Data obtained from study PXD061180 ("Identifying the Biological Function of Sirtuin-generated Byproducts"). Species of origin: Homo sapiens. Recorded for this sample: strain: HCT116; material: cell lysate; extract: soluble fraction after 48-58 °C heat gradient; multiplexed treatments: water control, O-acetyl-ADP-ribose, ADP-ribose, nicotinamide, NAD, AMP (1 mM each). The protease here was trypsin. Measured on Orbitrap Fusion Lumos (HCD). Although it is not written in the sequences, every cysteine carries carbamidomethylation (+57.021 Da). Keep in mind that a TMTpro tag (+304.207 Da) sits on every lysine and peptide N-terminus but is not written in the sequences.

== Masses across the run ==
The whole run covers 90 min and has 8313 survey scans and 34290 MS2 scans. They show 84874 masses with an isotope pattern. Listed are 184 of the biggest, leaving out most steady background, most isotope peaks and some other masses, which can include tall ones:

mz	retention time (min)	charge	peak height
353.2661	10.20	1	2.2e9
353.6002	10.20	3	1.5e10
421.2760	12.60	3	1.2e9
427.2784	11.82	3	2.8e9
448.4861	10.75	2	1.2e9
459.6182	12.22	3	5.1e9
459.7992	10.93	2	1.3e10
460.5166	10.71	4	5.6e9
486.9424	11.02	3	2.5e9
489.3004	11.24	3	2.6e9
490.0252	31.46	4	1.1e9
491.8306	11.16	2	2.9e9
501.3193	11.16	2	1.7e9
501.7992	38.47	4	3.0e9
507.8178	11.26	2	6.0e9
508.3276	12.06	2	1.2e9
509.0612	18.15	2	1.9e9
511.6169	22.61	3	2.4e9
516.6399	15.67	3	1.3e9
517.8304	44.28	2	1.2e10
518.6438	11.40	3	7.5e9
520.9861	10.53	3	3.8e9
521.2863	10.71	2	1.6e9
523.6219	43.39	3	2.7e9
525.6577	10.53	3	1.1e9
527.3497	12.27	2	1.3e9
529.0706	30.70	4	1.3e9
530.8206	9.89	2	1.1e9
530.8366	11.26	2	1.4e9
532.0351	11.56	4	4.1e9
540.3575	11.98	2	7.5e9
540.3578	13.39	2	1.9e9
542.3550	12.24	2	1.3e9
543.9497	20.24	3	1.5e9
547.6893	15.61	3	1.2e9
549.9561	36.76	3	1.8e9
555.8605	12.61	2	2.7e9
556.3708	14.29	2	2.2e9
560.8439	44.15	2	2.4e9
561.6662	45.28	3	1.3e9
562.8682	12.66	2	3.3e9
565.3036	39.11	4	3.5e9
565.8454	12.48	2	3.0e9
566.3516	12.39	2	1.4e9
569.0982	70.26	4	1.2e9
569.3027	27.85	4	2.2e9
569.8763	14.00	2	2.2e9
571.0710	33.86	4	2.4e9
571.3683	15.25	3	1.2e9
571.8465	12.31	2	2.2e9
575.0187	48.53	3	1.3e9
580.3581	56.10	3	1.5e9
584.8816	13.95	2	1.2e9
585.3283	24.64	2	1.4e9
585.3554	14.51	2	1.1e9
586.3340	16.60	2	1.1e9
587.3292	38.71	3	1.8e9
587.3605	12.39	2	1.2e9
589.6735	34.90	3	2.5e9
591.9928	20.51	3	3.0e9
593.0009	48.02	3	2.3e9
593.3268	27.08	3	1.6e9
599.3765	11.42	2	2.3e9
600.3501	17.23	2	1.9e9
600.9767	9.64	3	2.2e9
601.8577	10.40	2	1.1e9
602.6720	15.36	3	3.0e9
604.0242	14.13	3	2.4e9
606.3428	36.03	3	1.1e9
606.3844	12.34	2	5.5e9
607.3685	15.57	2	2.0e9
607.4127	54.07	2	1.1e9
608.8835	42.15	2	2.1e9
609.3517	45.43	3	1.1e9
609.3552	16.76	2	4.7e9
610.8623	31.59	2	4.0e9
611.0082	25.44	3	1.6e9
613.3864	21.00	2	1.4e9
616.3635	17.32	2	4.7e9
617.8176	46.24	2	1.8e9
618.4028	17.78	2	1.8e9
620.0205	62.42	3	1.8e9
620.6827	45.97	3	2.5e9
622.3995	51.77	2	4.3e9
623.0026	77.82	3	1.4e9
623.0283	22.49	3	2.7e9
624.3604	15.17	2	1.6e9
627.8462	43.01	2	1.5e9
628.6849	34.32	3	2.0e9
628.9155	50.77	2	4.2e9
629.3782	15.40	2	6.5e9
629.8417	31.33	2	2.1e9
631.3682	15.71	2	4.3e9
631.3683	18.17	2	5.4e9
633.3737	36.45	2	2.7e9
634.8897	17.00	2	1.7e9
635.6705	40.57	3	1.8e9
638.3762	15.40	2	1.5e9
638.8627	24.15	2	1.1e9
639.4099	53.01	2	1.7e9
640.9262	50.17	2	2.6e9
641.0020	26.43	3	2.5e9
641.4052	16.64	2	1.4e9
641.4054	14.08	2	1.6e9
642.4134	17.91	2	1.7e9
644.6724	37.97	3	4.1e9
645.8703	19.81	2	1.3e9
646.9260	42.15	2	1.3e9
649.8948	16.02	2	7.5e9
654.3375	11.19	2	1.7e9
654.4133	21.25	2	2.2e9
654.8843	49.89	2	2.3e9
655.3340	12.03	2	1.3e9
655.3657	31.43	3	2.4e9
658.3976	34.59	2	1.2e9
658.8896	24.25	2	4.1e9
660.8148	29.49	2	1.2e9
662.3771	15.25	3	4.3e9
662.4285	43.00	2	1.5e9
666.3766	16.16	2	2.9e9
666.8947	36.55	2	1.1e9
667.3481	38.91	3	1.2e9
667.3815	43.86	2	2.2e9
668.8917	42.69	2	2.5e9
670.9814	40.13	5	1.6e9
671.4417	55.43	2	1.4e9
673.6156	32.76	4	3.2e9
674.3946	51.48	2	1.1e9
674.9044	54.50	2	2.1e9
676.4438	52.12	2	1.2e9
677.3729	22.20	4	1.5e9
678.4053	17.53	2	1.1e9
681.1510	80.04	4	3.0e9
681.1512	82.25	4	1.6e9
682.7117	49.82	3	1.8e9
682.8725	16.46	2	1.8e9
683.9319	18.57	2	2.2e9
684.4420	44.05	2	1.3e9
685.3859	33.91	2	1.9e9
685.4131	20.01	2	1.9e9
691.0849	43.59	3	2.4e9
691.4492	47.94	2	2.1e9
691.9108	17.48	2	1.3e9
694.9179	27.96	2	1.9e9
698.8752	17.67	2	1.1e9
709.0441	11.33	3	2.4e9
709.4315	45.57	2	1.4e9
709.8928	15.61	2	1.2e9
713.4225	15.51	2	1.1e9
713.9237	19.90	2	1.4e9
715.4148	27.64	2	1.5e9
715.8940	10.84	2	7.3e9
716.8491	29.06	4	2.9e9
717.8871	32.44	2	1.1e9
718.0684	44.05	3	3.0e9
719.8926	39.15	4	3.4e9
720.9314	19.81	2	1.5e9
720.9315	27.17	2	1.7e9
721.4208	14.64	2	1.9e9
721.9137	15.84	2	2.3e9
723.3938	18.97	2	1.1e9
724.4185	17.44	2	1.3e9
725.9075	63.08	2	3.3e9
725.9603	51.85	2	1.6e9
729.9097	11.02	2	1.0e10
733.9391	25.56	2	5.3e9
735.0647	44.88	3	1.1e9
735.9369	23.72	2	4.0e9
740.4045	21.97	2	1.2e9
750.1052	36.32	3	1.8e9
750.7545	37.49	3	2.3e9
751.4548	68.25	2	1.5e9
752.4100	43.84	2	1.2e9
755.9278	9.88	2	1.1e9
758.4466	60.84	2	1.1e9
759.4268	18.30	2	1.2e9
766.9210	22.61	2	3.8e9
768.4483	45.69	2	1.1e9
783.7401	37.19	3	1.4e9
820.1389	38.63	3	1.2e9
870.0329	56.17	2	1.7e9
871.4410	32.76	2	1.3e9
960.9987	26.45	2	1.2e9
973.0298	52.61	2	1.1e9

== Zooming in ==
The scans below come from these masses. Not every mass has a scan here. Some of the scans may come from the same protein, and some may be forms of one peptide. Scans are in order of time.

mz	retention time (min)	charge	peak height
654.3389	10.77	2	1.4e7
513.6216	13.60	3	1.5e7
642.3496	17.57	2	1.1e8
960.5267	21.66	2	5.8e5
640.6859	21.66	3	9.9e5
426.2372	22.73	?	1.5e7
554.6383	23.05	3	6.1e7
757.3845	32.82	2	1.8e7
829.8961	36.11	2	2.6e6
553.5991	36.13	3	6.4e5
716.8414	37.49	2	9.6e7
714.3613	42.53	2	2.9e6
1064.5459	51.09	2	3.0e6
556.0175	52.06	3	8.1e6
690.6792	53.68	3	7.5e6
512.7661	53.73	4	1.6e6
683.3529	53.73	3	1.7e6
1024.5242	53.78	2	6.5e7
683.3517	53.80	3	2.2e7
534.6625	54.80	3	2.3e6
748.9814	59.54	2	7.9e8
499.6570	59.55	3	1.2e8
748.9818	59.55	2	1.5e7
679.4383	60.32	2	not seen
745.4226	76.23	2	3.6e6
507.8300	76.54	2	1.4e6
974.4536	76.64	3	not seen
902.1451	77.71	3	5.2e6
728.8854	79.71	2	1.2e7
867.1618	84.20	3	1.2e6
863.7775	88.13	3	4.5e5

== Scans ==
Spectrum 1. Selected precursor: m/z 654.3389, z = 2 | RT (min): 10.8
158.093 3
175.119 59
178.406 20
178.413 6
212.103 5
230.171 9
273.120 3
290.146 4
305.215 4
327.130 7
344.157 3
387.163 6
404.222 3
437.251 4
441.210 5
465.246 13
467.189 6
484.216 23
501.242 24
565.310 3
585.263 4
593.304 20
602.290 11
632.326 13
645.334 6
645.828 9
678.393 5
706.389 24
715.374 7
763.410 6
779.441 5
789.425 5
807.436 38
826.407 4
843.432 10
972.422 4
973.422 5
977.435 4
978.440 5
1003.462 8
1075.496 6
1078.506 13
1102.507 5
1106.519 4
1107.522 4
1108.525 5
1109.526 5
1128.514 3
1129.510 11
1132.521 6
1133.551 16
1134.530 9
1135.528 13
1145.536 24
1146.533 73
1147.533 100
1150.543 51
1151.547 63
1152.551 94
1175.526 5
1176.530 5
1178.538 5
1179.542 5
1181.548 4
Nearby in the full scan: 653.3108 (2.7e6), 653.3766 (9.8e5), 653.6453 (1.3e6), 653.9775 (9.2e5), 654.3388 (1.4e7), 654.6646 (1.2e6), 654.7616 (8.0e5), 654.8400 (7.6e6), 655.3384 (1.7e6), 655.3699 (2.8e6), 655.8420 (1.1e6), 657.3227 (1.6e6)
Peak annotations: 175.12 -> y1, 807.44 -> b4, 501.24 -> y4, 706.39 -> b3, 484.22 -> y4-NH3, 593.30 -> b2, 1133.55 -> b7, 465.25 -> b1, 602.29 -> y5, 843.43 -> y7, 645.83 -> precursor-NH3^2, 327.13 -> int(PND), 715.37 -> y6, 387.16 -> y3-NH3, 645.33 -> precursor-H2O^2, 678.39 -> a3, 779.44 -> a4, 789.43 -> b4-H2O, 305.22 -> tag ion, 290.15 -> y2, 437.25 -> a1, 585.26 -> y5-NH3, 826.41 -> y7-NH3, 565.31 -> a2, 273.12 -> y2-NH3, 158.09 -> y1-NH3
Best candidate: CQLTPNDR
Match probability: 99%
Also possible: none

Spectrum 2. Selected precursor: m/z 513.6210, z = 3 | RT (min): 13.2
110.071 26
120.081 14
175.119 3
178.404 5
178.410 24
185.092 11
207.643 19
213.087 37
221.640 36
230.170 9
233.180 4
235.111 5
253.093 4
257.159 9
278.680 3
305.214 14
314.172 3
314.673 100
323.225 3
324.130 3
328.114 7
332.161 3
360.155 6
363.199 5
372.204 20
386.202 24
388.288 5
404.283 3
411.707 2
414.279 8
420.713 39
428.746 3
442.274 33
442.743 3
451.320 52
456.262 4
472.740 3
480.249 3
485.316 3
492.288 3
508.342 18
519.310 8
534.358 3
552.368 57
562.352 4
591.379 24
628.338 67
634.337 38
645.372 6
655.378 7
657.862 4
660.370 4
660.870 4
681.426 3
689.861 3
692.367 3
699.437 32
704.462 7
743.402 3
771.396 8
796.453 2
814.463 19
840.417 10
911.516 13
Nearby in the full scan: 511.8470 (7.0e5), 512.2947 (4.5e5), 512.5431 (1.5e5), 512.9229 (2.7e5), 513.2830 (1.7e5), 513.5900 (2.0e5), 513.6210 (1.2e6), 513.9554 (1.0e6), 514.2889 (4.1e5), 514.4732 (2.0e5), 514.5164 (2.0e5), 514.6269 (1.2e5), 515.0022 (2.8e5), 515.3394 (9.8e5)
Peak annotations: 451.32 -> y1, 634.34 -> b3, 110.07 -> imm. H, 591.38 -> y3-CH4SO, 386.20 -> b4^2, 508.34 -> y2, 305.21 -> tag ion, 771.40 -> b4, 519.31 -> b2, 655.38 -> y3, 704.46 -> y4-CH4SO, 743.40 -> a4, 442.74 -> b5^2, 492.29 -> precursor-CH4SO^3, 404.28 -> b1
Best candidate: VDDHLM[+15.9949]GK
Match probability: 99%
Also possible: none

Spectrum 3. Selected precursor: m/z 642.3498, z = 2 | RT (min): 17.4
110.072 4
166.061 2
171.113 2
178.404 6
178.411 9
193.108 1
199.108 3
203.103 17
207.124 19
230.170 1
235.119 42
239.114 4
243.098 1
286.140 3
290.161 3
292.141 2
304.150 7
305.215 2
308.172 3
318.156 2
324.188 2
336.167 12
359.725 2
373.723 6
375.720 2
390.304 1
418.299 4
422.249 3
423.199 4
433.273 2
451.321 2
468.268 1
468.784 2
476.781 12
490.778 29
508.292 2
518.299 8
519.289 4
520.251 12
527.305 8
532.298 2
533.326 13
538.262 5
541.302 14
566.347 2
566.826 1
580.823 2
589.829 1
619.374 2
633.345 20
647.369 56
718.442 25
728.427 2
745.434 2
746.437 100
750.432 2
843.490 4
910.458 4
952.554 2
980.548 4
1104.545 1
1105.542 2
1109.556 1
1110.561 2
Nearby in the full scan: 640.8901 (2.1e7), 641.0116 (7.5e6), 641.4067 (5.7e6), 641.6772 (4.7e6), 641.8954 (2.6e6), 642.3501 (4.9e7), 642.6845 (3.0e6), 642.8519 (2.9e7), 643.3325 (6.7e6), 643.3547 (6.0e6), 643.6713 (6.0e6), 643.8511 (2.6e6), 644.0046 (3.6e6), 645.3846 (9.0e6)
Peak annotations: 746.44 -> b4, 647.37 -> b3, 235.12 -> int(PH), 490.78 -> b6^2, 718.44 -> a4, 633.35 -> precursor-H2O^2, 207.12 -> int(PH-CO), 203.10 -> y2, 541.30 -> b7^2, 533.33 -> b2, 336.17 -> int(PHT), 520.25 -> y5-H2O, 304.15 -> y3, 538.26 -> y5, 980.55 -> b6, 418.30 -> b1, 239.11 -> int(HT), 843.49 -> b5, 110.07 -> imm. H, 423.20 -> y4-H2O, 286.14 -> y3-H2O, 199.11 -> int(TP), 619.37 -> a3, 952.55 -> a6, 532.30 -> b7-H2O^2, 318.16 -> int(PHT-H2O), 171.11 -> int(TP-CO), 728.43 -> b4-H2O, 580.82 -> b8-H2O^2, 305.22 -> tag ion, 589.83 -> b8^2, 390.30 -> a1
Best candidate: LDNVPHTPS
Match probability: 99%
Also possible: none

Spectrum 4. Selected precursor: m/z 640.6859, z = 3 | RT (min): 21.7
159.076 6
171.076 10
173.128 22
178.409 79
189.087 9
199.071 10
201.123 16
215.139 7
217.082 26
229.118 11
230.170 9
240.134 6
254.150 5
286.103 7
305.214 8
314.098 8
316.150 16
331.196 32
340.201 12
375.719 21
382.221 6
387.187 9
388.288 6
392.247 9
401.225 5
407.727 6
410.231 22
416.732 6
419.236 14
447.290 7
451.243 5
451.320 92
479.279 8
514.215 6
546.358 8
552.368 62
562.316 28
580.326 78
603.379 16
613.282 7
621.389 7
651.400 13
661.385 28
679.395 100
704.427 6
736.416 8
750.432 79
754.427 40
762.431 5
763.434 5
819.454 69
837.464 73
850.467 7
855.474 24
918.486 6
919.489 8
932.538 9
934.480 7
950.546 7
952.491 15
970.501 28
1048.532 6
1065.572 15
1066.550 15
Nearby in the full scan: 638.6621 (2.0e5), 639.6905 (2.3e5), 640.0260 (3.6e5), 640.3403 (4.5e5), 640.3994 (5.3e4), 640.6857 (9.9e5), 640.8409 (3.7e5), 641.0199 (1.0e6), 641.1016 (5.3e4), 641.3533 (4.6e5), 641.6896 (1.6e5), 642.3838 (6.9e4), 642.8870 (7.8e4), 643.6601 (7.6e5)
Peak annotations: 679.40 -> b4, 451.32 -> y1, 750.43 -> b5, 580.33 -> b3, 837.46 -> b6, 819.45 -> b6-H2O, 552.37 -> y2, 754.43 -> y4, 661.39 -> b4-H2O, 562.32 -> b3-H2O, 970.50 -> y6, 217.08 -> int(DT), 855.47 -> y5, 173.13 -> int(TV-CO), 201.12 -> int(TV), 316.15 -> int(SLD), 1065.57 -> b8, 952.49 -> y6-H2O, 1066.55 -> y7-NH3, 419.24 -> y5-H2O^2, 651.40 -> a4, 229.12 -> int(LD), 171.08 -> int(ST-H2O), 199.07 -> int(DT-H2O), 392.25 -> b1, 932.54 -> b7-H2O, 387.19 -> int(ASLD), 189.09 -> int(ST), 736.42 -> y4-H2O, 305.21 -> tag ion, 479.28 -> b2, 621.39 -> y3-H2O, 950.55 -> b7, 159.08 -> int(AS)
Best candidate: SSTVASLDTDSTK
Match probability: 99%
Also possible: none

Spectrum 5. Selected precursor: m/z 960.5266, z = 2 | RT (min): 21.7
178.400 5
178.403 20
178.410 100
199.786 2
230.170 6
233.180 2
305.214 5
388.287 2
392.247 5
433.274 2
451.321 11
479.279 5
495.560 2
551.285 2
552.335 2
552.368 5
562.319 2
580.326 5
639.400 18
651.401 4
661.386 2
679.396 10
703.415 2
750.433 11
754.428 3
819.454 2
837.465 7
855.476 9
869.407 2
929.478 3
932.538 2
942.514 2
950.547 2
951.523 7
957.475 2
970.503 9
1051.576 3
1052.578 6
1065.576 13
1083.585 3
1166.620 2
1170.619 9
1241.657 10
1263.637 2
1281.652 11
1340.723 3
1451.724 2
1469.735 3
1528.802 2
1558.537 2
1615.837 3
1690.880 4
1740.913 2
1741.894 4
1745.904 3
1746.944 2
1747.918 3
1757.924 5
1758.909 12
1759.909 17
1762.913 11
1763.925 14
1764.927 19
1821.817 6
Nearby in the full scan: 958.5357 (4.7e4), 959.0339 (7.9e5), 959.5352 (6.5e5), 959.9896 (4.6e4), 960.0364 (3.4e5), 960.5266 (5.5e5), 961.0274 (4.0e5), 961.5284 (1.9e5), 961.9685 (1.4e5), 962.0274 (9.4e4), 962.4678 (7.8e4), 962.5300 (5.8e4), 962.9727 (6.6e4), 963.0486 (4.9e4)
The same neutral mass as scan 4, in a different charge state and at about the same time. Recurring here: that scan's b6, b7, b8, y1, y2, y4, y5 and y6.
Peak annotations: 639.40 -> y3, 1065.58 -> b8, 451.32 -> y1, 1281.65 -> b10, 750.43 -> b5, 1241.66 -> y9, 679.40 -> b4, 855.48 -> y5, 970.50 -> y6, 1170.62 -> y8, 951.52 -> precursor-H2O^2, 837.47 -> b6, 305.21 -> tag ion, 392.25 -> b1, 580.33 -> b3, 552.37 -> y2, 479.28 -> b2, 651.40 -> a4, 1469.74 -> b12, 1340.72 -> y10, 754.43 -> y4, 1083.59 -> y7, 1263.64 -> b10-H2O, 950.55 -> b7, 562.32 -> b3-H2O, 819.45 -> b6-H2O, 932.54 -> b7-H2O, 1528.80 -> y12, 661.39 -> b4-H2O, 552.34 -> a3, 1166.62 -> b9, 1451.72 -> b12-H2O
Best candidate: SSTVASLDTDSTK
Match probability: 99%
Also possible: none

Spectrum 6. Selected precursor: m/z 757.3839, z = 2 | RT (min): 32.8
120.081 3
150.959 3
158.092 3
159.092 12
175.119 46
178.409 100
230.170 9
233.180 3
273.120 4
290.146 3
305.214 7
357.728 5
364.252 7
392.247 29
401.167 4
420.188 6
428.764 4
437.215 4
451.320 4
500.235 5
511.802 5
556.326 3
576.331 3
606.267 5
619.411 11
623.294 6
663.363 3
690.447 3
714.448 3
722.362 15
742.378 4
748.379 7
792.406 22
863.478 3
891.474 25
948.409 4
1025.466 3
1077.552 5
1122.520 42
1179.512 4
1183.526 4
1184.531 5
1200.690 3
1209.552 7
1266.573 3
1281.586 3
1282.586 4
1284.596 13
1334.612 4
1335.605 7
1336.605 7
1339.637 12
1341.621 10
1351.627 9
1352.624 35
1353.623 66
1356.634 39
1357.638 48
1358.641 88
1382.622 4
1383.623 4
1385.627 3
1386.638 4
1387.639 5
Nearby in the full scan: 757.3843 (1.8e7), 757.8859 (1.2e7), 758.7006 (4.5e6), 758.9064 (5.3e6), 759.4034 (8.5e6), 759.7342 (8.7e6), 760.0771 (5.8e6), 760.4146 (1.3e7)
Peak annotations: 175.12 -> y1, 1122.52 -> y9, 392.25 -> b1, 891.47 -> b6, 792.41 -> b5, 722.36 -> y5, 1339.64 -> b9, 159.09 -> imm. W, 305.21 -> tag ion, 364.25 -> a1, 748.38 -> precursor-H2O^2, 623.29 -> y4, 420.19 -> y3-NH3, 1077.55 -> b7, 606.27 -> y4-NH3, 500.24 -> int(PSSEV), 401.17 -> int(PSSE), 273.12 -> y2-NH3, 437.22 -> y3, 290.15 -> y2, 663.36 -> b4, 576.33 -> b3, 120.08 -> imm. F, 863.48 -> a6, 1025.47 -> y8, 158.09 -> y1-NH3
Best candidate: SPSSEVWFDR
Match probability: 99%
Also possible: none

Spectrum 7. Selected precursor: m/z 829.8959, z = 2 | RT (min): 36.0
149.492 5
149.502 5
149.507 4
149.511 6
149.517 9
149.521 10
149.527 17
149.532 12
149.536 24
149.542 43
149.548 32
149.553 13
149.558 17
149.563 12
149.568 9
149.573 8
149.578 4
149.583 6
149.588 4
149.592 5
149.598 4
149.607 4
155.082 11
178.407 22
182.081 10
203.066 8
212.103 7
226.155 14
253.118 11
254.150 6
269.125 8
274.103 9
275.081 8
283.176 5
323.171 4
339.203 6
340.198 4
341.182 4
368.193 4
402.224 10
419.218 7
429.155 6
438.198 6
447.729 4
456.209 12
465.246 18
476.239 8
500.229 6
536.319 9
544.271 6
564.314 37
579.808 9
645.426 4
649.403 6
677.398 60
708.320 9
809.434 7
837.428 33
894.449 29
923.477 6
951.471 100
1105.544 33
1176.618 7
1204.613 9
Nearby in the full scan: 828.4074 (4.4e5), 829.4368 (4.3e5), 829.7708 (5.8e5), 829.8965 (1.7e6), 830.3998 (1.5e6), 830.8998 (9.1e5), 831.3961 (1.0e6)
Peak annotations: 951.47 -> b6, 677.40 -> b3, 564.31 -> b2, 1105.54 -> b8, 837.43 -> b4, 894.45 -> b5, 465.25 -> b1, 456.21 -> int(PGVSD), 253.12 -> y2, 155.08 -> int(GP), 182.08 -> y1, 274.10 -> int(SDA), 708.32 -> y7, 536.32 -> a2, 1204.61 -> b9, 203.07 -> int(SD), 275.08 -> int(CGG), 269.13 -> int(GGPG), 212.10 -> int(GGP), 809.43 -> a4, 1176.62 -> a9, 254.15 -> int(PGV), 923.48 -> a6, 649.40 -> a3, 341.18 -> int(PGVS)
Best candidate: CVICGGPGVSDAY
Match probability: 99%
Also possible: none

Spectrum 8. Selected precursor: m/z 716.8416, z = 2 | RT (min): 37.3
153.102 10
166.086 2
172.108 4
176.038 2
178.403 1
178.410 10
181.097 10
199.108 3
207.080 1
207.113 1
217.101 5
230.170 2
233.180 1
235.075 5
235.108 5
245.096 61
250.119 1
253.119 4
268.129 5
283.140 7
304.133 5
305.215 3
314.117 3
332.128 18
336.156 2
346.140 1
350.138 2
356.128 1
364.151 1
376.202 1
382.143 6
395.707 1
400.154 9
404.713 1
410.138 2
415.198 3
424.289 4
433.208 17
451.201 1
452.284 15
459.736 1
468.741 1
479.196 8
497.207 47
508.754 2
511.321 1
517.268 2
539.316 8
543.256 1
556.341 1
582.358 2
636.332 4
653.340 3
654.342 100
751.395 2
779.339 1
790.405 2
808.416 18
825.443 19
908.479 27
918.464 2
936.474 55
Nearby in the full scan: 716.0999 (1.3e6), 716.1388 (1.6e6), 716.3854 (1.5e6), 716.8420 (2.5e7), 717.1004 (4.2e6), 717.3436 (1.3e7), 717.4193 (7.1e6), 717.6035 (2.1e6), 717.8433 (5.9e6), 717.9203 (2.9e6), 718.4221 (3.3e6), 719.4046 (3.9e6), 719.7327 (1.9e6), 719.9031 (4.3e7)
Peak annotations: 654.34 -> b3, 245.10 -> int(PM[+15.9949]), 936.47 -> b6, 497.21 -> y4, 908.48 -> a6, 808.42 -> b5, 332.13 -> int(PM[+15.9949]S), 433.21 -> y4-CH4SO, 452.28 -> b1, 400.15 -> y3, 539.32 -> b2, 479.20 -> y4-H2O, 283.14 -> int(PGQ), 382.14 -> y3-H2O, 235.08 -> int(M[+15.9949]S), 217.10 -> int(PM[+15.9949]-CO), 235.11 -> y2-H2O, 424.29 -> a1, 253.12 -> y2, 636.33 -> b3-H2O, 314.12 -> int(PM[+15.9949]S-H2O), 305.22 -> tag ion, 751.40 -> b4, 166.09 -> y1, 918.46 -> b6-H2O, 336.16 -> y3-CH4SO, 790.41 -> b5-H2O, 779.34 -> y7, 207.08 -> int(M[+15.9949]S-CO), 511.32 -> a2
Best candidate: FSDPGQPM[+15.9949]SF
Match probability: 99%
Also possible: none

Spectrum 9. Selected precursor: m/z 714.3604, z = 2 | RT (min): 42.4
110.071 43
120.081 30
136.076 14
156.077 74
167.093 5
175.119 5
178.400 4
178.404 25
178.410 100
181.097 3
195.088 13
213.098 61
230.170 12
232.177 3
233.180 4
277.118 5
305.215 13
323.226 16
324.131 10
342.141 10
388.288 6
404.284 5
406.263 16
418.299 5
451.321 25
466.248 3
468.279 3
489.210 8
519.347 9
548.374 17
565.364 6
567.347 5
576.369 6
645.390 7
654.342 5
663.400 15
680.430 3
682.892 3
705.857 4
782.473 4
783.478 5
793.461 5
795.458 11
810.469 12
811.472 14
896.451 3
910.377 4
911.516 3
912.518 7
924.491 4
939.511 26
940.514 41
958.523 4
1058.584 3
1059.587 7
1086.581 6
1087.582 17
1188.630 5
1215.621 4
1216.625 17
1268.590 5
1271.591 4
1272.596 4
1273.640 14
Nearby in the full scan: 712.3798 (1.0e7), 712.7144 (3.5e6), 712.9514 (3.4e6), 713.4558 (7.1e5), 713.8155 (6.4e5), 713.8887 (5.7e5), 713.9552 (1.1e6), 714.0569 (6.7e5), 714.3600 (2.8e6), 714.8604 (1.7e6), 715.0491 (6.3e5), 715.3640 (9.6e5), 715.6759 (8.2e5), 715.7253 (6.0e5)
Peak annotations: 156.08 -> y1, 213.10 -> y2, 110.07 -> imm. H, 120.08 -> imm. F, 939.51 -> b6, 548.37 -> a3, 406.26 -> b1, 663.40 -> b4, 305.22 -> tag ion, 195.09 -> y2-H2O, 810.47 -> b5, 342.14 -> y3, 324.13 -> y3-H2O, 519.35 -> b2, 489.21 -> y4, 645.39 -> b4-H2O, 1086.58 -> b7, 576.37 -> b3, 277.12 -> int(FE), 782.47 -> a5, 1215.62 -> b8, 911.52 -> a6, 1058.58 -> a7
Best candidate: TLGSFEFEGH
Match probability: 99%
Also possible: none

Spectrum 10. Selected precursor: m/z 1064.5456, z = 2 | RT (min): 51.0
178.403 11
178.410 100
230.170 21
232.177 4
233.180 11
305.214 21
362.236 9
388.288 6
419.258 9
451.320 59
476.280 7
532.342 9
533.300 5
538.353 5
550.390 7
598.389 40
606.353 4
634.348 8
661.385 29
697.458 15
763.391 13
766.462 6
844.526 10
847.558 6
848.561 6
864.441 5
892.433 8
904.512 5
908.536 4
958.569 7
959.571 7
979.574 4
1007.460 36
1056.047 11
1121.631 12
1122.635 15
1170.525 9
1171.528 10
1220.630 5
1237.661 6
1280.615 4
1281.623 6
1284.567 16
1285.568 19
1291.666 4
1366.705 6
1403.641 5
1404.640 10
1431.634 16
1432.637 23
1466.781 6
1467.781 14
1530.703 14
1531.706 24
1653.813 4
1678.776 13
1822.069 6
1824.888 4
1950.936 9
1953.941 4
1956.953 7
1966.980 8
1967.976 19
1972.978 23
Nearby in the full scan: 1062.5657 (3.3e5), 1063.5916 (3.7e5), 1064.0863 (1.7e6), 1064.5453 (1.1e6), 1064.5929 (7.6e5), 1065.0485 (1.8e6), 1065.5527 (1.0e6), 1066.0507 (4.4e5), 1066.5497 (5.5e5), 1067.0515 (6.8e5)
Peak annotations: 451.32 -> y1, 598.39 -> y2, 1007.46 -> b7, 1531.71 -> b11 isotope, 1432.64 -> b10 isotope, 305.21 -> tag ion, 1285.57 -> b9 isotope, 1431.63 -> b10, 1284.57 -> b9, 697.46 -> y3, 1122.64 -> y6 isotope, 1530.70 -> b11, 763.39 -> b5, 1121.63 -> y6, 1171.53 -> b8 isotope, 844.53 -> y4, 1170.53 -> b8, 362.24 -> b1, 634.35 -> b4, 892.43 -> b6, 959.57 -> y5 isotope, 476.28 -> b2, 958.57 -> y5, 1403.64 -> a10, 533.30 -> b3, 864.44 -> a6, 606.35 -> a4
Best candidate: GNGTEEDYNFVFK
Match probability: 99%
Also possible: none

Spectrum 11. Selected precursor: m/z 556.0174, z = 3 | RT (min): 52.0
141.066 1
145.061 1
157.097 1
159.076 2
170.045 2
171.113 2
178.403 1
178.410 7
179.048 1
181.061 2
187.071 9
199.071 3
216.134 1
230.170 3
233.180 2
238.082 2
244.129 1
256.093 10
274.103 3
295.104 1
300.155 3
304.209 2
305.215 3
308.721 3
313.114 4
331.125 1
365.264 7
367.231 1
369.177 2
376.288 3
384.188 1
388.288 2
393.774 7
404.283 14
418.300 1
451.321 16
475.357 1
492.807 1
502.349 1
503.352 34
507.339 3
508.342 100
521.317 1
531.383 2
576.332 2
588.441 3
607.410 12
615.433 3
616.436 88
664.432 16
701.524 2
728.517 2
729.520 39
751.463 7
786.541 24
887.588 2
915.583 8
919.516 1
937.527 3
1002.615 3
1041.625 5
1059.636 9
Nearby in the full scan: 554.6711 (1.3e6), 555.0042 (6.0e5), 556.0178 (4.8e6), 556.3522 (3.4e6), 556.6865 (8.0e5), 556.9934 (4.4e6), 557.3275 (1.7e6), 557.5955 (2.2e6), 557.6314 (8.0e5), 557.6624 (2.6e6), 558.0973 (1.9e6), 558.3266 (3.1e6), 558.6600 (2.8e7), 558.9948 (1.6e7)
Peak annotations: 508.34 -> y2, 616.44 -> b3, 729.52 -> b4, 503.35 -> b2, 786.54 -> b5, 664.43 -> y4, 451.32 -> y1, 404.28 -> b1, 607.41 -> y3, 256.09 -> int(GES-H2O), 1059.64 -> b8, 187.07 -> int(GE), 915.58 -> b6, 751.46 -> y5, 1041.63 -> b8-H2O, 1002.62 -> b7, 305.22 -> tag ion, 376.29 -> a1, 588.44 -> a3, 937.53 -> y7, 300.16 -> int(IGE), 274.10 -> int(GES), 701.52 -> a4, 159.08 -> int(GE-CO), 171.11 -> int(IG), 887.59 -> a6, 304.21 -> y3^2, 919.52 -> y7-H2O, 367.23 -> y5-H2O^2, 244.13 -> int(SGV), 145.06 -> int(SG), 475.36 -> a2, 331.13 -> int(GESG), 157.10 -> int(GV)
Best candidate: VVLIGESGVGK
Match probability: 99%
Also possible: none

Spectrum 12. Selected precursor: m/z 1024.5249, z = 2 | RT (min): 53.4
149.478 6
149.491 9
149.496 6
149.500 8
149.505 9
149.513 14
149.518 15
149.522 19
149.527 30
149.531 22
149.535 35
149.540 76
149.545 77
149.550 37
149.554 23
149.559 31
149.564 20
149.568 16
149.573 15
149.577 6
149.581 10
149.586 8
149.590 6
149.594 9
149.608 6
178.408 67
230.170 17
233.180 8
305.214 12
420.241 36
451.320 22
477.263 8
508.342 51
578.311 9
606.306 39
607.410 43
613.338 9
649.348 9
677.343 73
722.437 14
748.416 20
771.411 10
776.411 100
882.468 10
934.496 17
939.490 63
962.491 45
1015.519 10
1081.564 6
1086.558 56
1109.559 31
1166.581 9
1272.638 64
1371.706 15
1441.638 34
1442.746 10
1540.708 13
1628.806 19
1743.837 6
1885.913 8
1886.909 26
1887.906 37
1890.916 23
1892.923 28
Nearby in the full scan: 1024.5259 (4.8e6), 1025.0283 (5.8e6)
Peak annotations: 776.41 -> b5, 677.34 -> b4, 1272.64 -> y8, 939.49 -> y6, 1086.56 -> y7, 508.34 -> y2, 962.49 -> b6, 607.41 -> y3, 606.31 -> b3, 420.24 -> b1, 1441.64 -> b10, 1109.56 -> b7, 451.32 -> y1, 748.42 -> a5, 1628.81 -> y12, 934.50 -> a6, 1371.71 -> y9, 722.44 -> y4, 1540.71 -> b11, 305.21 -> tag ion, 1015.52 -> precursor-H2O^2, 882.47 -> y5, 1442.75 -> y10, 649.35 -> a4, 578.31 -> a3, 1166.58 -> b8, 477.26 -> b2, 1081.56 -> a7
Best candidate: DGEAVWFGCDVGK
Match probability: 99%
Also possible: none

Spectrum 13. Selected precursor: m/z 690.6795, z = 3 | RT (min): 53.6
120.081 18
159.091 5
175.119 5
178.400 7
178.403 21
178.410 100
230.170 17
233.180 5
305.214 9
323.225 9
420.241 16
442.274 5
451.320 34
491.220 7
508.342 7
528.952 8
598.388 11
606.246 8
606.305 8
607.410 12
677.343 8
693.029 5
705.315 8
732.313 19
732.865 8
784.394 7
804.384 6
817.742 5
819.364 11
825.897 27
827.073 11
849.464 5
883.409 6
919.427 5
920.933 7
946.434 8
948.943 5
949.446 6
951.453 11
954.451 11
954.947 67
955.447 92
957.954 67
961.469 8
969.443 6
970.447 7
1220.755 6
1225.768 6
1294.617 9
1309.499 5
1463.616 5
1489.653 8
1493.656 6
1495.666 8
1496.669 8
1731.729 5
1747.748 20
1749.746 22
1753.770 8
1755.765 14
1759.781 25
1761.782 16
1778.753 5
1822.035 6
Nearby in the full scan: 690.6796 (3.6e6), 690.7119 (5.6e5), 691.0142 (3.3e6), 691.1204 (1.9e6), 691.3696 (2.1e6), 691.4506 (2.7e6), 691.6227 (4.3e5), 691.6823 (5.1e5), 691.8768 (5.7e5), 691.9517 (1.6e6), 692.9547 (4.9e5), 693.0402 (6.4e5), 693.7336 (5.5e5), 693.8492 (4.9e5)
Against scan 12, this peptide measures about 21.98 Da heavier. Recurring here: scan 12's b1, b3, b4, y1, y2 and y3. Moved by the same mass: scan 12's b10 to 1463.62, y6 to 961.47, y8 to 1294.62.
Peak annotations: 451.32 -> y1, 825.90 -> y12^2, 120.08 -> imm. F, 420.24 -> b1, 607.41 -> y3, 305.21 -> tag ion, 1294.62 -> y8, 677.34 -> b4, 732.87 -> y10^2, 606.31 -> b3, 961.47 -> y6, 508.34 -> y2, 159.09 -> imm. W, 1463.62 -> b10
Best candidate: DGEAVWFGCDVGK plus a sodium ion in place of a proton (+21.982 Da), site not determined
Match probability: 90%
Also possible: none

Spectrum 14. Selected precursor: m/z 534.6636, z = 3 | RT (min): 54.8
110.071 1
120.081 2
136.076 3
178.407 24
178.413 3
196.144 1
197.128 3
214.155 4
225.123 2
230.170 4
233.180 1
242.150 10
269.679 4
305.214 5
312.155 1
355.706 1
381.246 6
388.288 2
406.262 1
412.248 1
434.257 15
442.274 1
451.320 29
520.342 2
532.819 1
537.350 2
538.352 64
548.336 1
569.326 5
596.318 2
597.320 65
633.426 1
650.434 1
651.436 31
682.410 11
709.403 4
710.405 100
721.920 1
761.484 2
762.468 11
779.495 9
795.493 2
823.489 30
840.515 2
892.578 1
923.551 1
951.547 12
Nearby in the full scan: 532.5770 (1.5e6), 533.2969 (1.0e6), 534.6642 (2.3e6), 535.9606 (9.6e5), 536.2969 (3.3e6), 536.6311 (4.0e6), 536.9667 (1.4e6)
Peak annotations: 710.41 -> b3, 597.32 -> b2, 538.35 -> y2, 651.44 -> y3, 823.49 -> b4, 451.32 -> y1, 434.26 -> b1, 951.55 -> b5, 682.41 -> a3, 762.47 -> y4-NH3, 242.15 -> int(IQ), 779.50 -> y4, 381.25 -> y4-H2O^2, 569.33 -> a2, 305.21 -> tag ion, 269.68 -> y2^2, 214.16 -> int(IQ-CO), 136.08 -> imm. Y, 761.48 -> y4-H2O, 795.49 -> a4, 520.34 -> y2-H2O, 892.58 -> y5, 923.55 -> a5, 633.43 -> y3-H2O, 406.26 -> a1
Best candidate: EYIIQLSK
Match probability: 99%
Also possible: none

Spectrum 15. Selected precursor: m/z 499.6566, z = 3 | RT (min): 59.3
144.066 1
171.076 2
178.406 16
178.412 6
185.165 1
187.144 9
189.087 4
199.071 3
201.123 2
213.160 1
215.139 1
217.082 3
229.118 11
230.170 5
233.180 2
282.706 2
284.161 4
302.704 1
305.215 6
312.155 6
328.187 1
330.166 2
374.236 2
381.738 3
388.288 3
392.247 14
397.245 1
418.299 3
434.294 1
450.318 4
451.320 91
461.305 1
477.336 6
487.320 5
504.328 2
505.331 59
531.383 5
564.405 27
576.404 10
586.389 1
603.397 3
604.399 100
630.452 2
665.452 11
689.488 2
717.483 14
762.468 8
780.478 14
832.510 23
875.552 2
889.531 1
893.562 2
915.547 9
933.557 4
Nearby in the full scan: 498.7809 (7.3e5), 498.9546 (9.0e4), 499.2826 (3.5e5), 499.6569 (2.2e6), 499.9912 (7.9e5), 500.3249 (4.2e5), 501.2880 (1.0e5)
Peak annotations: 604.40 -> b3, 451.32 -> y1, 505.33 -> b2, 564.41 -> y2, 832.51 -> b5, 392.25 -> b1, 780.48 -> y4, 717.48 -> b4, 665.45 -> y3, 229.12 -> int(ID), 576.40 -> a3, 915.55 -> b6-H2O, 187.14 -> int(TL-CO), 762.47 -> y4-H2O, 477.34 -> a2, 312.16 -> int(IDT-H2O), 305.22 -> tag ion, 487.32 -> b2-H2O, 933.56 -> b6, 189.09 -> int(DT-CO), 199.07 -> int(DT-H2O), 381.74 -> y4-H2O^2, 217.08 -> int(DT), 282.71 -> y2^2, 875.55 -> y5-H2O, 201.12 -> int(ID-CO), 893.56 -> y5, 330.17 -> int(IDT), 689.49 -> a4, 328.19 -> int(VID), 185.17 -> int(LV-CO), 215.14 -> int(TL), 213.16 -> int(LV), 434.29 -> y1-NH3, 586.39 -> b3-H2O
Best candidate: SLVIDTLK
Match probability: 99%
Also possible: none

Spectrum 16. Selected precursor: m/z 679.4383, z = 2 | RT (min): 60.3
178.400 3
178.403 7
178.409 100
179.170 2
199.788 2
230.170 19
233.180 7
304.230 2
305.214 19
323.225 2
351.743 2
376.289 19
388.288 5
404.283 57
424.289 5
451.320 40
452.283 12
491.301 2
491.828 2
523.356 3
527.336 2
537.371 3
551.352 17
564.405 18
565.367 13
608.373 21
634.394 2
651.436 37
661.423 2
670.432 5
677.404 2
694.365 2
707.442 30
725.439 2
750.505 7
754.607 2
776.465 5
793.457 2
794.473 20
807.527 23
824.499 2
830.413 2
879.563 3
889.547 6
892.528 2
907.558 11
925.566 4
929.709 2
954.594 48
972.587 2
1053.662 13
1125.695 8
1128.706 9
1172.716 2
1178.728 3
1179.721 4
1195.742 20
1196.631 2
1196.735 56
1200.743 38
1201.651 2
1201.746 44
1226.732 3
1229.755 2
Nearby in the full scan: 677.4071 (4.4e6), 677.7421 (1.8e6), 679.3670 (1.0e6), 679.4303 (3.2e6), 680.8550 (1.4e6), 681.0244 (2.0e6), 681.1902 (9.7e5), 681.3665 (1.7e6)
Peak annotations: 404.28 -> b1, 954.59 -> y6, 451.32 -> y1, 651.44 -> y3, 707.44 -> b4, 807.53 -> y5, 608.37 -> b3, 794.47 -> b5, 376.29 -> a1, 305.21 -> tag ion, 564.41 -> y2, 551.35 -> b2, 907.56 -> b6, 750.51 -> y4, 889.55 -> b6-H2O, 776.47 -> b5-H2O, 670.43 -> precursor-H2O^2, 523.36 -> a2, 879.56 -> a6
Best candidate: VFGVSLK
Match probability: 99%
Also possible: none

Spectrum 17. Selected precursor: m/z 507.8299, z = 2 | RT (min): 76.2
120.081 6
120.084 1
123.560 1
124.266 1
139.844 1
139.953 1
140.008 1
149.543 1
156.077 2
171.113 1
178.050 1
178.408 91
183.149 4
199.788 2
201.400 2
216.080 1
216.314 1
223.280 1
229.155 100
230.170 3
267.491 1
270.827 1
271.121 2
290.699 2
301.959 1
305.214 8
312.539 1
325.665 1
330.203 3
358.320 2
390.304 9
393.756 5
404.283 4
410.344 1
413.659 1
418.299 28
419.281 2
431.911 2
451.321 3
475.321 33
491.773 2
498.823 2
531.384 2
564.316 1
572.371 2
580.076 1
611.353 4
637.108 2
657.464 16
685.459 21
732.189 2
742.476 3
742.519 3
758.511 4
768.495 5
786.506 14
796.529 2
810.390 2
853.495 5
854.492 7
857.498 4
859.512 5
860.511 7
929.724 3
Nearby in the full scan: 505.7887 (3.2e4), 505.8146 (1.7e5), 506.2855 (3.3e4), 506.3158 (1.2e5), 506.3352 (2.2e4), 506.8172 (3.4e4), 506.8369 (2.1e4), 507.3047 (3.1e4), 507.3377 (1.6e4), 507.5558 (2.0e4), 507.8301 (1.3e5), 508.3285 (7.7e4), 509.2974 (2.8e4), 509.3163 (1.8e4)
Peak annotations: 229.16 -> y2, 475.32 -> b2, 418.30 -> b1, 685.46 -> b4, 657.46 -> a4, 786.51 -> b5, 390.30 -> a1, 305.21 -> tag ion, 768.50 -> b5-H2O, 758.51 -> a5, 330.20 -> y3, 572.37 -> b3, 498.82 -> precursor-H2O^2
Best candidate: IGPITPL
Match probability: 90%
Also possible: none

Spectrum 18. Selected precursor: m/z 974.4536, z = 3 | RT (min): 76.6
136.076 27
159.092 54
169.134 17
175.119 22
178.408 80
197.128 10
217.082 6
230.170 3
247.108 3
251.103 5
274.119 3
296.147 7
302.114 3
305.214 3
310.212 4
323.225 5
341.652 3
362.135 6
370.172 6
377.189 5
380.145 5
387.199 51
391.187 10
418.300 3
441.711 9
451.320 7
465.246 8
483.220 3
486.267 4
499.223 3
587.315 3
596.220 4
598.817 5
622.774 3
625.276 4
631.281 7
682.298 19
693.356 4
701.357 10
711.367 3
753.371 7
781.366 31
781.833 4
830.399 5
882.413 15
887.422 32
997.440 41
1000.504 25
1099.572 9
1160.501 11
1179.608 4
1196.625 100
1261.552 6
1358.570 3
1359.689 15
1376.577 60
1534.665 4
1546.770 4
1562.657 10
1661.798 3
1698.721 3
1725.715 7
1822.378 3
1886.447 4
Peak annotations: 1196.63 -> y11, 1376.58 -> b9, 159.09 -> imm. W, 387.20 -> y3, 997.44 -> b6, 887.42 -> y8, 781.37 -> b4, 136.08 -> imm. Y, 1000.50 -> y9, 175.12 -> y1, 682.30 -> b3, 169.13 -> int(PV-CO), 1359.69 -> y12, 882.41 -> b5, 1160.50 -> b7, 1562.66 -> b10, 197.13 -> int(PV), 701.36 -> y6, 1099.57 -> y10, 465.25 -> b1, 1725.72 -> b11, 753.37 -> a4, 1261.55 -> b8, 370.17 -> y3-NH3, 217.08 -> int(TD), 362.14 -> int(TDY-H2O), 598.82 -> y11^2, 830.40 -> y7, 380.15 -> int(TDY), 310.21 -> int(PVL), 1179.61 -> y11-NH3, 625.28 -> b2, 1534.67 -> a10, 486.27 -> y4, 587.32 -> y5, 274.12 -> int(DW-CO), 1358.57 -> b9-H2O, 302.11 -> int(DW), 305.21 -> tag ion
Best candidate: CCGVTDYTDWYPVLGENTVPDR
Match probability: 99%
Also possible: none

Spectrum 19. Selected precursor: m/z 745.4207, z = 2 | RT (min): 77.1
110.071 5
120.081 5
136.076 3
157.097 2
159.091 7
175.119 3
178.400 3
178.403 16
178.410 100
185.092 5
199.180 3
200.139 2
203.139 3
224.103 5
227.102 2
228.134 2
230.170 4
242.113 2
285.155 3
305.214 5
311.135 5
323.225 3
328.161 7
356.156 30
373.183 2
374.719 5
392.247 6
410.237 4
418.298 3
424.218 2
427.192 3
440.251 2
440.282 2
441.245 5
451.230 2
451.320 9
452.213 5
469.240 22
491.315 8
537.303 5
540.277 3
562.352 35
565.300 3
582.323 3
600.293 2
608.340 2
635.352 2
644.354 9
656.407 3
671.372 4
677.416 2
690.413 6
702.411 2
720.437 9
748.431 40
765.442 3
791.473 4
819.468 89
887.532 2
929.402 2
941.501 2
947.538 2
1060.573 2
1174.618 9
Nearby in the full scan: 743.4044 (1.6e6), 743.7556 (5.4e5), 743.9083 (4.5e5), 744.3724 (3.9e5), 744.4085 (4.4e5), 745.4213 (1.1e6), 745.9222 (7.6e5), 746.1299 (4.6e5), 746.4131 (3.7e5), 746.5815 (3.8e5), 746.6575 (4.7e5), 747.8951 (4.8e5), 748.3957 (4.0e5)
Peak annotations: 819.47 -> b5, 748.43 -> b4, 562.35 -> b3, 356.16 -> int(PSGN), 469.24 -> int(PSGNL), 1174.62 -> b9, 720.44 -> a4, 491.32 -> b2, 159.09 -> imm. W, 392.25 -> b1, 224.10 -> int(PSG-H2O), 305.21 -> tag ion, 671.37 -> y7, 791.47 -> a5, 582.32 -> int(PSGNLL), 203.14 -> y2, 285.16 -> int(GNL), 242.11 -> int(PSG), 1060.57 -> b8
Best candidate: SVAWAPSGNLLA
Match probability: 99%
Also possible: none

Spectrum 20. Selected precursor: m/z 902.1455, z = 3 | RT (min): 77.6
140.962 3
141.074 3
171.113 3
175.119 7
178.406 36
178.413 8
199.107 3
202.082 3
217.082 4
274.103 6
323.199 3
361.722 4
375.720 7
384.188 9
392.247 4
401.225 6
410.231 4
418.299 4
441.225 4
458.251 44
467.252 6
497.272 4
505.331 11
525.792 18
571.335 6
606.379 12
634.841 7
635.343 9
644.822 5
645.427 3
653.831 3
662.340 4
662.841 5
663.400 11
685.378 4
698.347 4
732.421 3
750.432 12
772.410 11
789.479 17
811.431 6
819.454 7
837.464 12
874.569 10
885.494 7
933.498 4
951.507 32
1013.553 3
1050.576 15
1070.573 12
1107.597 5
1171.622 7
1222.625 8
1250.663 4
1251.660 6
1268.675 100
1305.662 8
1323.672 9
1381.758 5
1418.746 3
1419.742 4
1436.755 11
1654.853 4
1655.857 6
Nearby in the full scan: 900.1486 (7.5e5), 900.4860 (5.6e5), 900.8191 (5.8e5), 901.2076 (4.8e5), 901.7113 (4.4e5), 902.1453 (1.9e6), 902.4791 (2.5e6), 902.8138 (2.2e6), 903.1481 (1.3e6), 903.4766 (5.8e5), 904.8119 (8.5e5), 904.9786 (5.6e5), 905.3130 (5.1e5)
Peak annotations: 1268.68 -> y11, 458.25 -> y3, 951.51 -> b7, 1050.58 -> b8, 1070.57 -> y9, 750.43 -> b5, 606.38 -> b3, 837.46 -> b6, 505.33 -> b2, 772.41 -> y6, 1436.76 -> b12, 663.40 -> b4, 1323.67 -> b11, 384.19 -> int(PTGQ), 635.34 -> y11^2 isotope, 1222.63 -> b10, 1305.66 -> b11-H2O, 885.49 -> y7, 819.45 -> b6-H2O, 175.12 -> y1, 1171.62 -> y10, 634.84 -> y11^2, 1655.86 -> y15 isotope, 571.34 -> y4, 274.10 -> int(GDT), 1107.60 -> b9, 1381.76 -> y12, 441.23 -> y3-NH3, 1654.85 -> y15, 685.38 -> y5, 217.08 -> int(DT), 933.50 -> b7-H2O, 1419.74 -> b12-H2O isotope, 497.27 -> int(PTGQL), 392.25 -> b1, 1250.66 -> y11-H2O, 1418.75 -> b12-H2O, 1013.55 -> y8, 202.08 -> int(SN), 171.11 -> int(PT-CO), 732.42 -> b5-H2O, 199.11 -> int(PT)
Best candidate: SITGSSNVGDTLPTGQLSNIPWR
Match probability: 99%
Also possible: none

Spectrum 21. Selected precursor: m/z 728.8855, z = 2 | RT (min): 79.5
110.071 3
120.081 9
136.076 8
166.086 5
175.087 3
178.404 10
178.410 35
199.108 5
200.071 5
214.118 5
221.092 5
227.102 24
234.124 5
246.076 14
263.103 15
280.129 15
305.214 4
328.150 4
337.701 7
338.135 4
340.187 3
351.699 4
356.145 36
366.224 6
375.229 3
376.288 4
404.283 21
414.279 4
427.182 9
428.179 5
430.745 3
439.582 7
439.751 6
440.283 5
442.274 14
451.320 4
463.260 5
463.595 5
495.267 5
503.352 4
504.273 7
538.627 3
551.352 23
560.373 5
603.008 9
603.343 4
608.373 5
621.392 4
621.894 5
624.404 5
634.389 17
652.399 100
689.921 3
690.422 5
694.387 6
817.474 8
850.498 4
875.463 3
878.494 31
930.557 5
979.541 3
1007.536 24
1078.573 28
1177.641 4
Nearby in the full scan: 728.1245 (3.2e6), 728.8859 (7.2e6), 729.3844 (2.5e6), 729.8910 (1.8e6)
Peak annotations: 652.40 -> b3, 356.15 -> int(PEE), 878.49 -> b5, 1078.57 -> b7, 1007.54 -> b6, 227.10 -> int(PE), 551.35 -> b2, 404.28 -> b1, 634.39 -> b3-H2O, 263.10 -> y2-NH3, 280.13 -> y2, 120.08 -> imm. F, 427.18 -> int(PEEA), 199.11 -> int(TP), 166.09 -> y1, 214.12 -> int(VN), 624.40 -> a3, 338.14 -> int(PEE-H2O), 1177.64 -> b8, 328.15 -> int(TPE), 305.21 -> tag ion, 376.29 -> a1, 850.50 -> a5, 979.54 -> a6
Best candidate: VFTPEEAVNF
Match probability: 99%
Also possible: none

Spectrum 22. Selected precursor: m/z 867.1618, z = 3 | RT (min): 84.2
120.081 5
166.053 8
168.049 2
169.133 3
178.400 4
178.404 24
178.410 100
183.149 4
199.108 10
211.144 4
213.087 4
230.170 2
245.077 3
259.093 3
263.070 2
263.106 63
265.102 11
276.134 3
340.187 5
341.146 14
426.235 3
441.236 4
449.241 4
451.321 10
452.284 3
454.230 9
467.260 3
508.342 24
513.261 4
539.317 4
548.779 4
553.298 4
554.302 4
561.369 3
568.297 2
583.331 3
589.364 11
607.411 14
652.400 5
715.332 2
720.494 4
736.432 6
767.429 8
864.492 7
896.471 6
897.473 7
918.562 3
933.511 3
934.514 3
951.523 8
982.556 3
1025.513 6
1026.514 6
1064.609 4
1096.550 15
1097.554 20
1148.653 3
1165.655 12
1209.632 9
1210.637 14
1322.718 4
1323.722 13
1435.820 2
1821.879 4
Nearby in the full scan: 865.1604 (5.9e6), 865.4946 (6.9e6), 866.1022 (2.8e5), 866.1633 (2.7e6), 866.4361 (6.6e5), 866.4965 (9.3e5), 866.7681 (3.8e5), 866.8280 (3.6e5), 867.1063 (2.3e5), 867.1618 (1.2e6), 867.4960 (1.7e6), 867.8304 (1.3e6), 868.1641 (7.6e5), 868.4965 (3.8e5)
Peak annotations: 508.34 -> y2, 607.41 -> y3, 1165.66 -> b9, 589.36 -> b4, 451.32 -> y1, 951.52 -> b7, 864.49 -> b6, 736.43 -> b5, 340.19 -> int(PIE), 120.08 -> imm. F, 1064.61 -> b8, 720.49 -> y4, 539.32 -> y7-H2O^2, 441.24 -> int(TPIE), 918.56 -> y6-CH4SO, 561.37 -> a4, 933.51 -> b7-H2O, 982.56 -> y6, 568.30 -> int(PIEID), 715.33 -> int(PIEIDM[+15.9949])
Best candidate: AGGVFQSITPIEIDM[+15.9949]IVGK
Match probability: 99%
Also possible: none

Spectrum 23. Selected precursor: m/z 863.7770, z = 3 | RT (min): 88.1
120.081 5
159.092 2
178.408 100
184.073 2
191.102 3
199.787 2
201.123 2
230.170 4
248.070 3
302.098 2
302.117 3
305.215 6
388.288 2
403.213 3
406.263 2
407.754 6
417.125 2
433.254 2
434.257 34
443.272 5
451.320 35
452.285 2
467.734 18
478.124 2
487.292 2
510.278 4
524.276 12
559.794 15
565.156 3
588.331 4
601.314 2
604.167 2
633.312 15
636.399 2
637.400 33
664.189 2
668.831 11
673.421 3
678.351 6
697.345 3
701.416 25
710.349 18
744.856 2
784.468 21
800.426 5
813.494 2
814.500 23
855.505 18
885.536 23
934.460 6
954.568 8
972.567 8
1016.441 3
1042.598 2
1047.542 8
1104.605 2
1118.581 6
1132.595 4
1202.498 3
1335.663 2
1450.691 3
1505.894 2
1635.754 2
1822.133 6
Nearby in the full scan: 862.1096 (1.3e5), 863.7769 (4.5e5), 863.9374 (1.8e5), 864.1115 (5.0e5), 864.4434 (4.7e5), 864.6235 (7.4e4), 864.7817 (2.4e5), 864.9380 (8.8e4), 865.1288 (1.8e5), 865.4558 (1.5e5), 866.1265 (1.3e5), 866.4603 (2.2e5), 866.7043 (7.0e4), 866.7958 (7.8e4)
Peak annotations: 451.32 -> y1, 434.26 -> b1, 637.40 -> y2, 701.42 -> b4, 885.54 -> b6, 814.50 -> b5, 784.47 -> y3, 855.51 -> y4, 972.57 -> b7, 954.57 -> y5, 305.22 -> tag ion, 120.08 -> imm. F, 588.33 -> b3, 1132.60 -> b8, 248.07 -> int(SC), 673.42 -> a4, 159.09 -> imm. W, 452.29 -> int(PGLLA), 406.26 -> a1, 417.13 -> int(DDGE), 478.12 -> int(CSDD), 302.10 -> int(DGE), 1104.61 -> a8, 1635.75 -> b13
Best candidate: EPGLLASCSDDGEVAFWK
Match probability: 99%
Also possible: none

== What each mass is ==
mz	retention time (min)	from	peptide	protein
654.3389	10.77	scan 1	CQLTPNDR	ILKAP
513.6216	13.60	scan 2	VDDHLM[+15.9949]GK	LUC7L3
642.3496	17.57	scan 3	LDNVPHTPS	NAP1L4
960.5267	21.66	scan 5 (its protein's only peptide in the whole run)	SSTVASLDTDSTK	ITGB1BP1 (rests on one peptide)
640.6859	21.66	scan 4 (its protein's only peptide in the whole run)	SSTVASLDTDSTK	ITGB1BP1 (rests on one peptide)
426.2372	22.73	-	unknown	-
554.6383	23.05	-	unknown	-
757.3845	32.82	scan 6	SPSSEVWFDR	MTOR
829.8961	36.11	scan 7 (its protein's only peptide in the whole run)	CVICGGPGVSDAY	PHF5A (rests on one peptide)
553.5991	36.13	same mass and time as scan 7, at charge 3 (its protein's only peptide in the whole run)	CVICGGPGVSDAY	PHF5A (rests on one peptide)
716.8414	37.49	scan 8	FSDPGQPM[+15.9949]SF	NAP1L4
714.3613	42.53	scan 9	TLGSFEFEGH	MTOR
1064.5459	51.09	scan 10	GNGTEEDYNFVFK	RAB25
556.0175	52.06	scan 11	VVLIGESGVGK	RAB25
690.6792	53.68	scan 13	DGEAVWFGCDVGK, carrying a sodium ion in place of a proton (+21.982 Da) at an undetermined site	BLMH
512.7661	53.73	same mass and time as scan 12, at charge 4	DGEAVWFGCDVGK	BLMH
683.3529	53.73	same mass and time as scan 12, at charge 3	DGEAVWFGCDVGK	BLMH
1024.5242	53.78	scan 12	DGEAVWFGCDVGK	BLMH
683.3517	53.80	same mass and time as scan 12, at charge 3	DGEAVWFGCDVGK	BLMH
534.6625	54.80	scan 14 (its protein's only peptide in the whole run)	EYIIQLSK	TNFAIP2 (rests on one peptide)
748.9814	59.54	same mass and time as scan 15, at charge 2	SLVIDTLK	PFDN2
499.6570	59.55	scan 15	SLVIDTLK	PFDN2
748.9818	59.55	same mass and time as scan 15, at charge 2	SLVIDTLK	PFDN2
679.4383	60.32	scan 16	VFGVSLK	BLMH
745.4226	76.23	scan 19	SVAWAPSGNLLA	CIAO1
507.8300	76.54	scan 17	IGPITPL	BLMH (or a close relative)
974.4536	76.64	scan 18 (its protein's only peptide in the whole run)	CCGVTDYTDWYPVLGENTVPDR	TSPAN9 (rests on one peptide)
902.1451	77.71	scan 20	SITGSSNVGDTLPTGQLSNIPWR	AP3M1
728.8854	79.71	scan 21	VFTPEEAVNF	ILKAP
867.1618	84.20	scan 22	AGGVFQSITPIEIDM[+15.9949]IVGK	PFN2
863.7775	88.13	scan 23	EPGLLASCSDDGEVAFWK	CIAO1

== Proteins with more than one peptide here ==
- Scans 1 and 21: 2 peptides of Integrin-linked kinase-associated serine/threonine phosphatase 2C (ILKAP, Q9H0C8). These scans cover residues 312-319 and 331-340 of its 392 residues.
- Scans 3 and 8: 2 peptides of Nucleosome assembly protein 1-like 4 (NAP1L4, Q99733). These scans cover residues 45-53 and 195-204 of its 375 residues.
- Scans 6 and 9: 2 peptides of Serine/threonine-protein kinase mTOR (MTOR, P42345). These scans cover residues 588-597 and 2307-2316 of its 2549 residues.
- Scans 10 and 11: 2 peptides of Ras-related protein Rab-25 (RAB25, P57735). These scans cover residues 2-25 of its 213 residues.
- Scans 12, 13, 16 and 17: 3 peptides of Bleomycin hydrolase (BLMH, Q13867). These scans cover residues 245-251, 318-330 and 349-355 of its 455 residues. 1 of the peptides could also come from a close relative.
- Scans 19 and 23: 2 peptides of Probable cytosolic iron-sulfur protein assembly protein CIAO1 (CIAO1, O76071). These scans cover residues 110-121 and 315-332 of its 339 residues.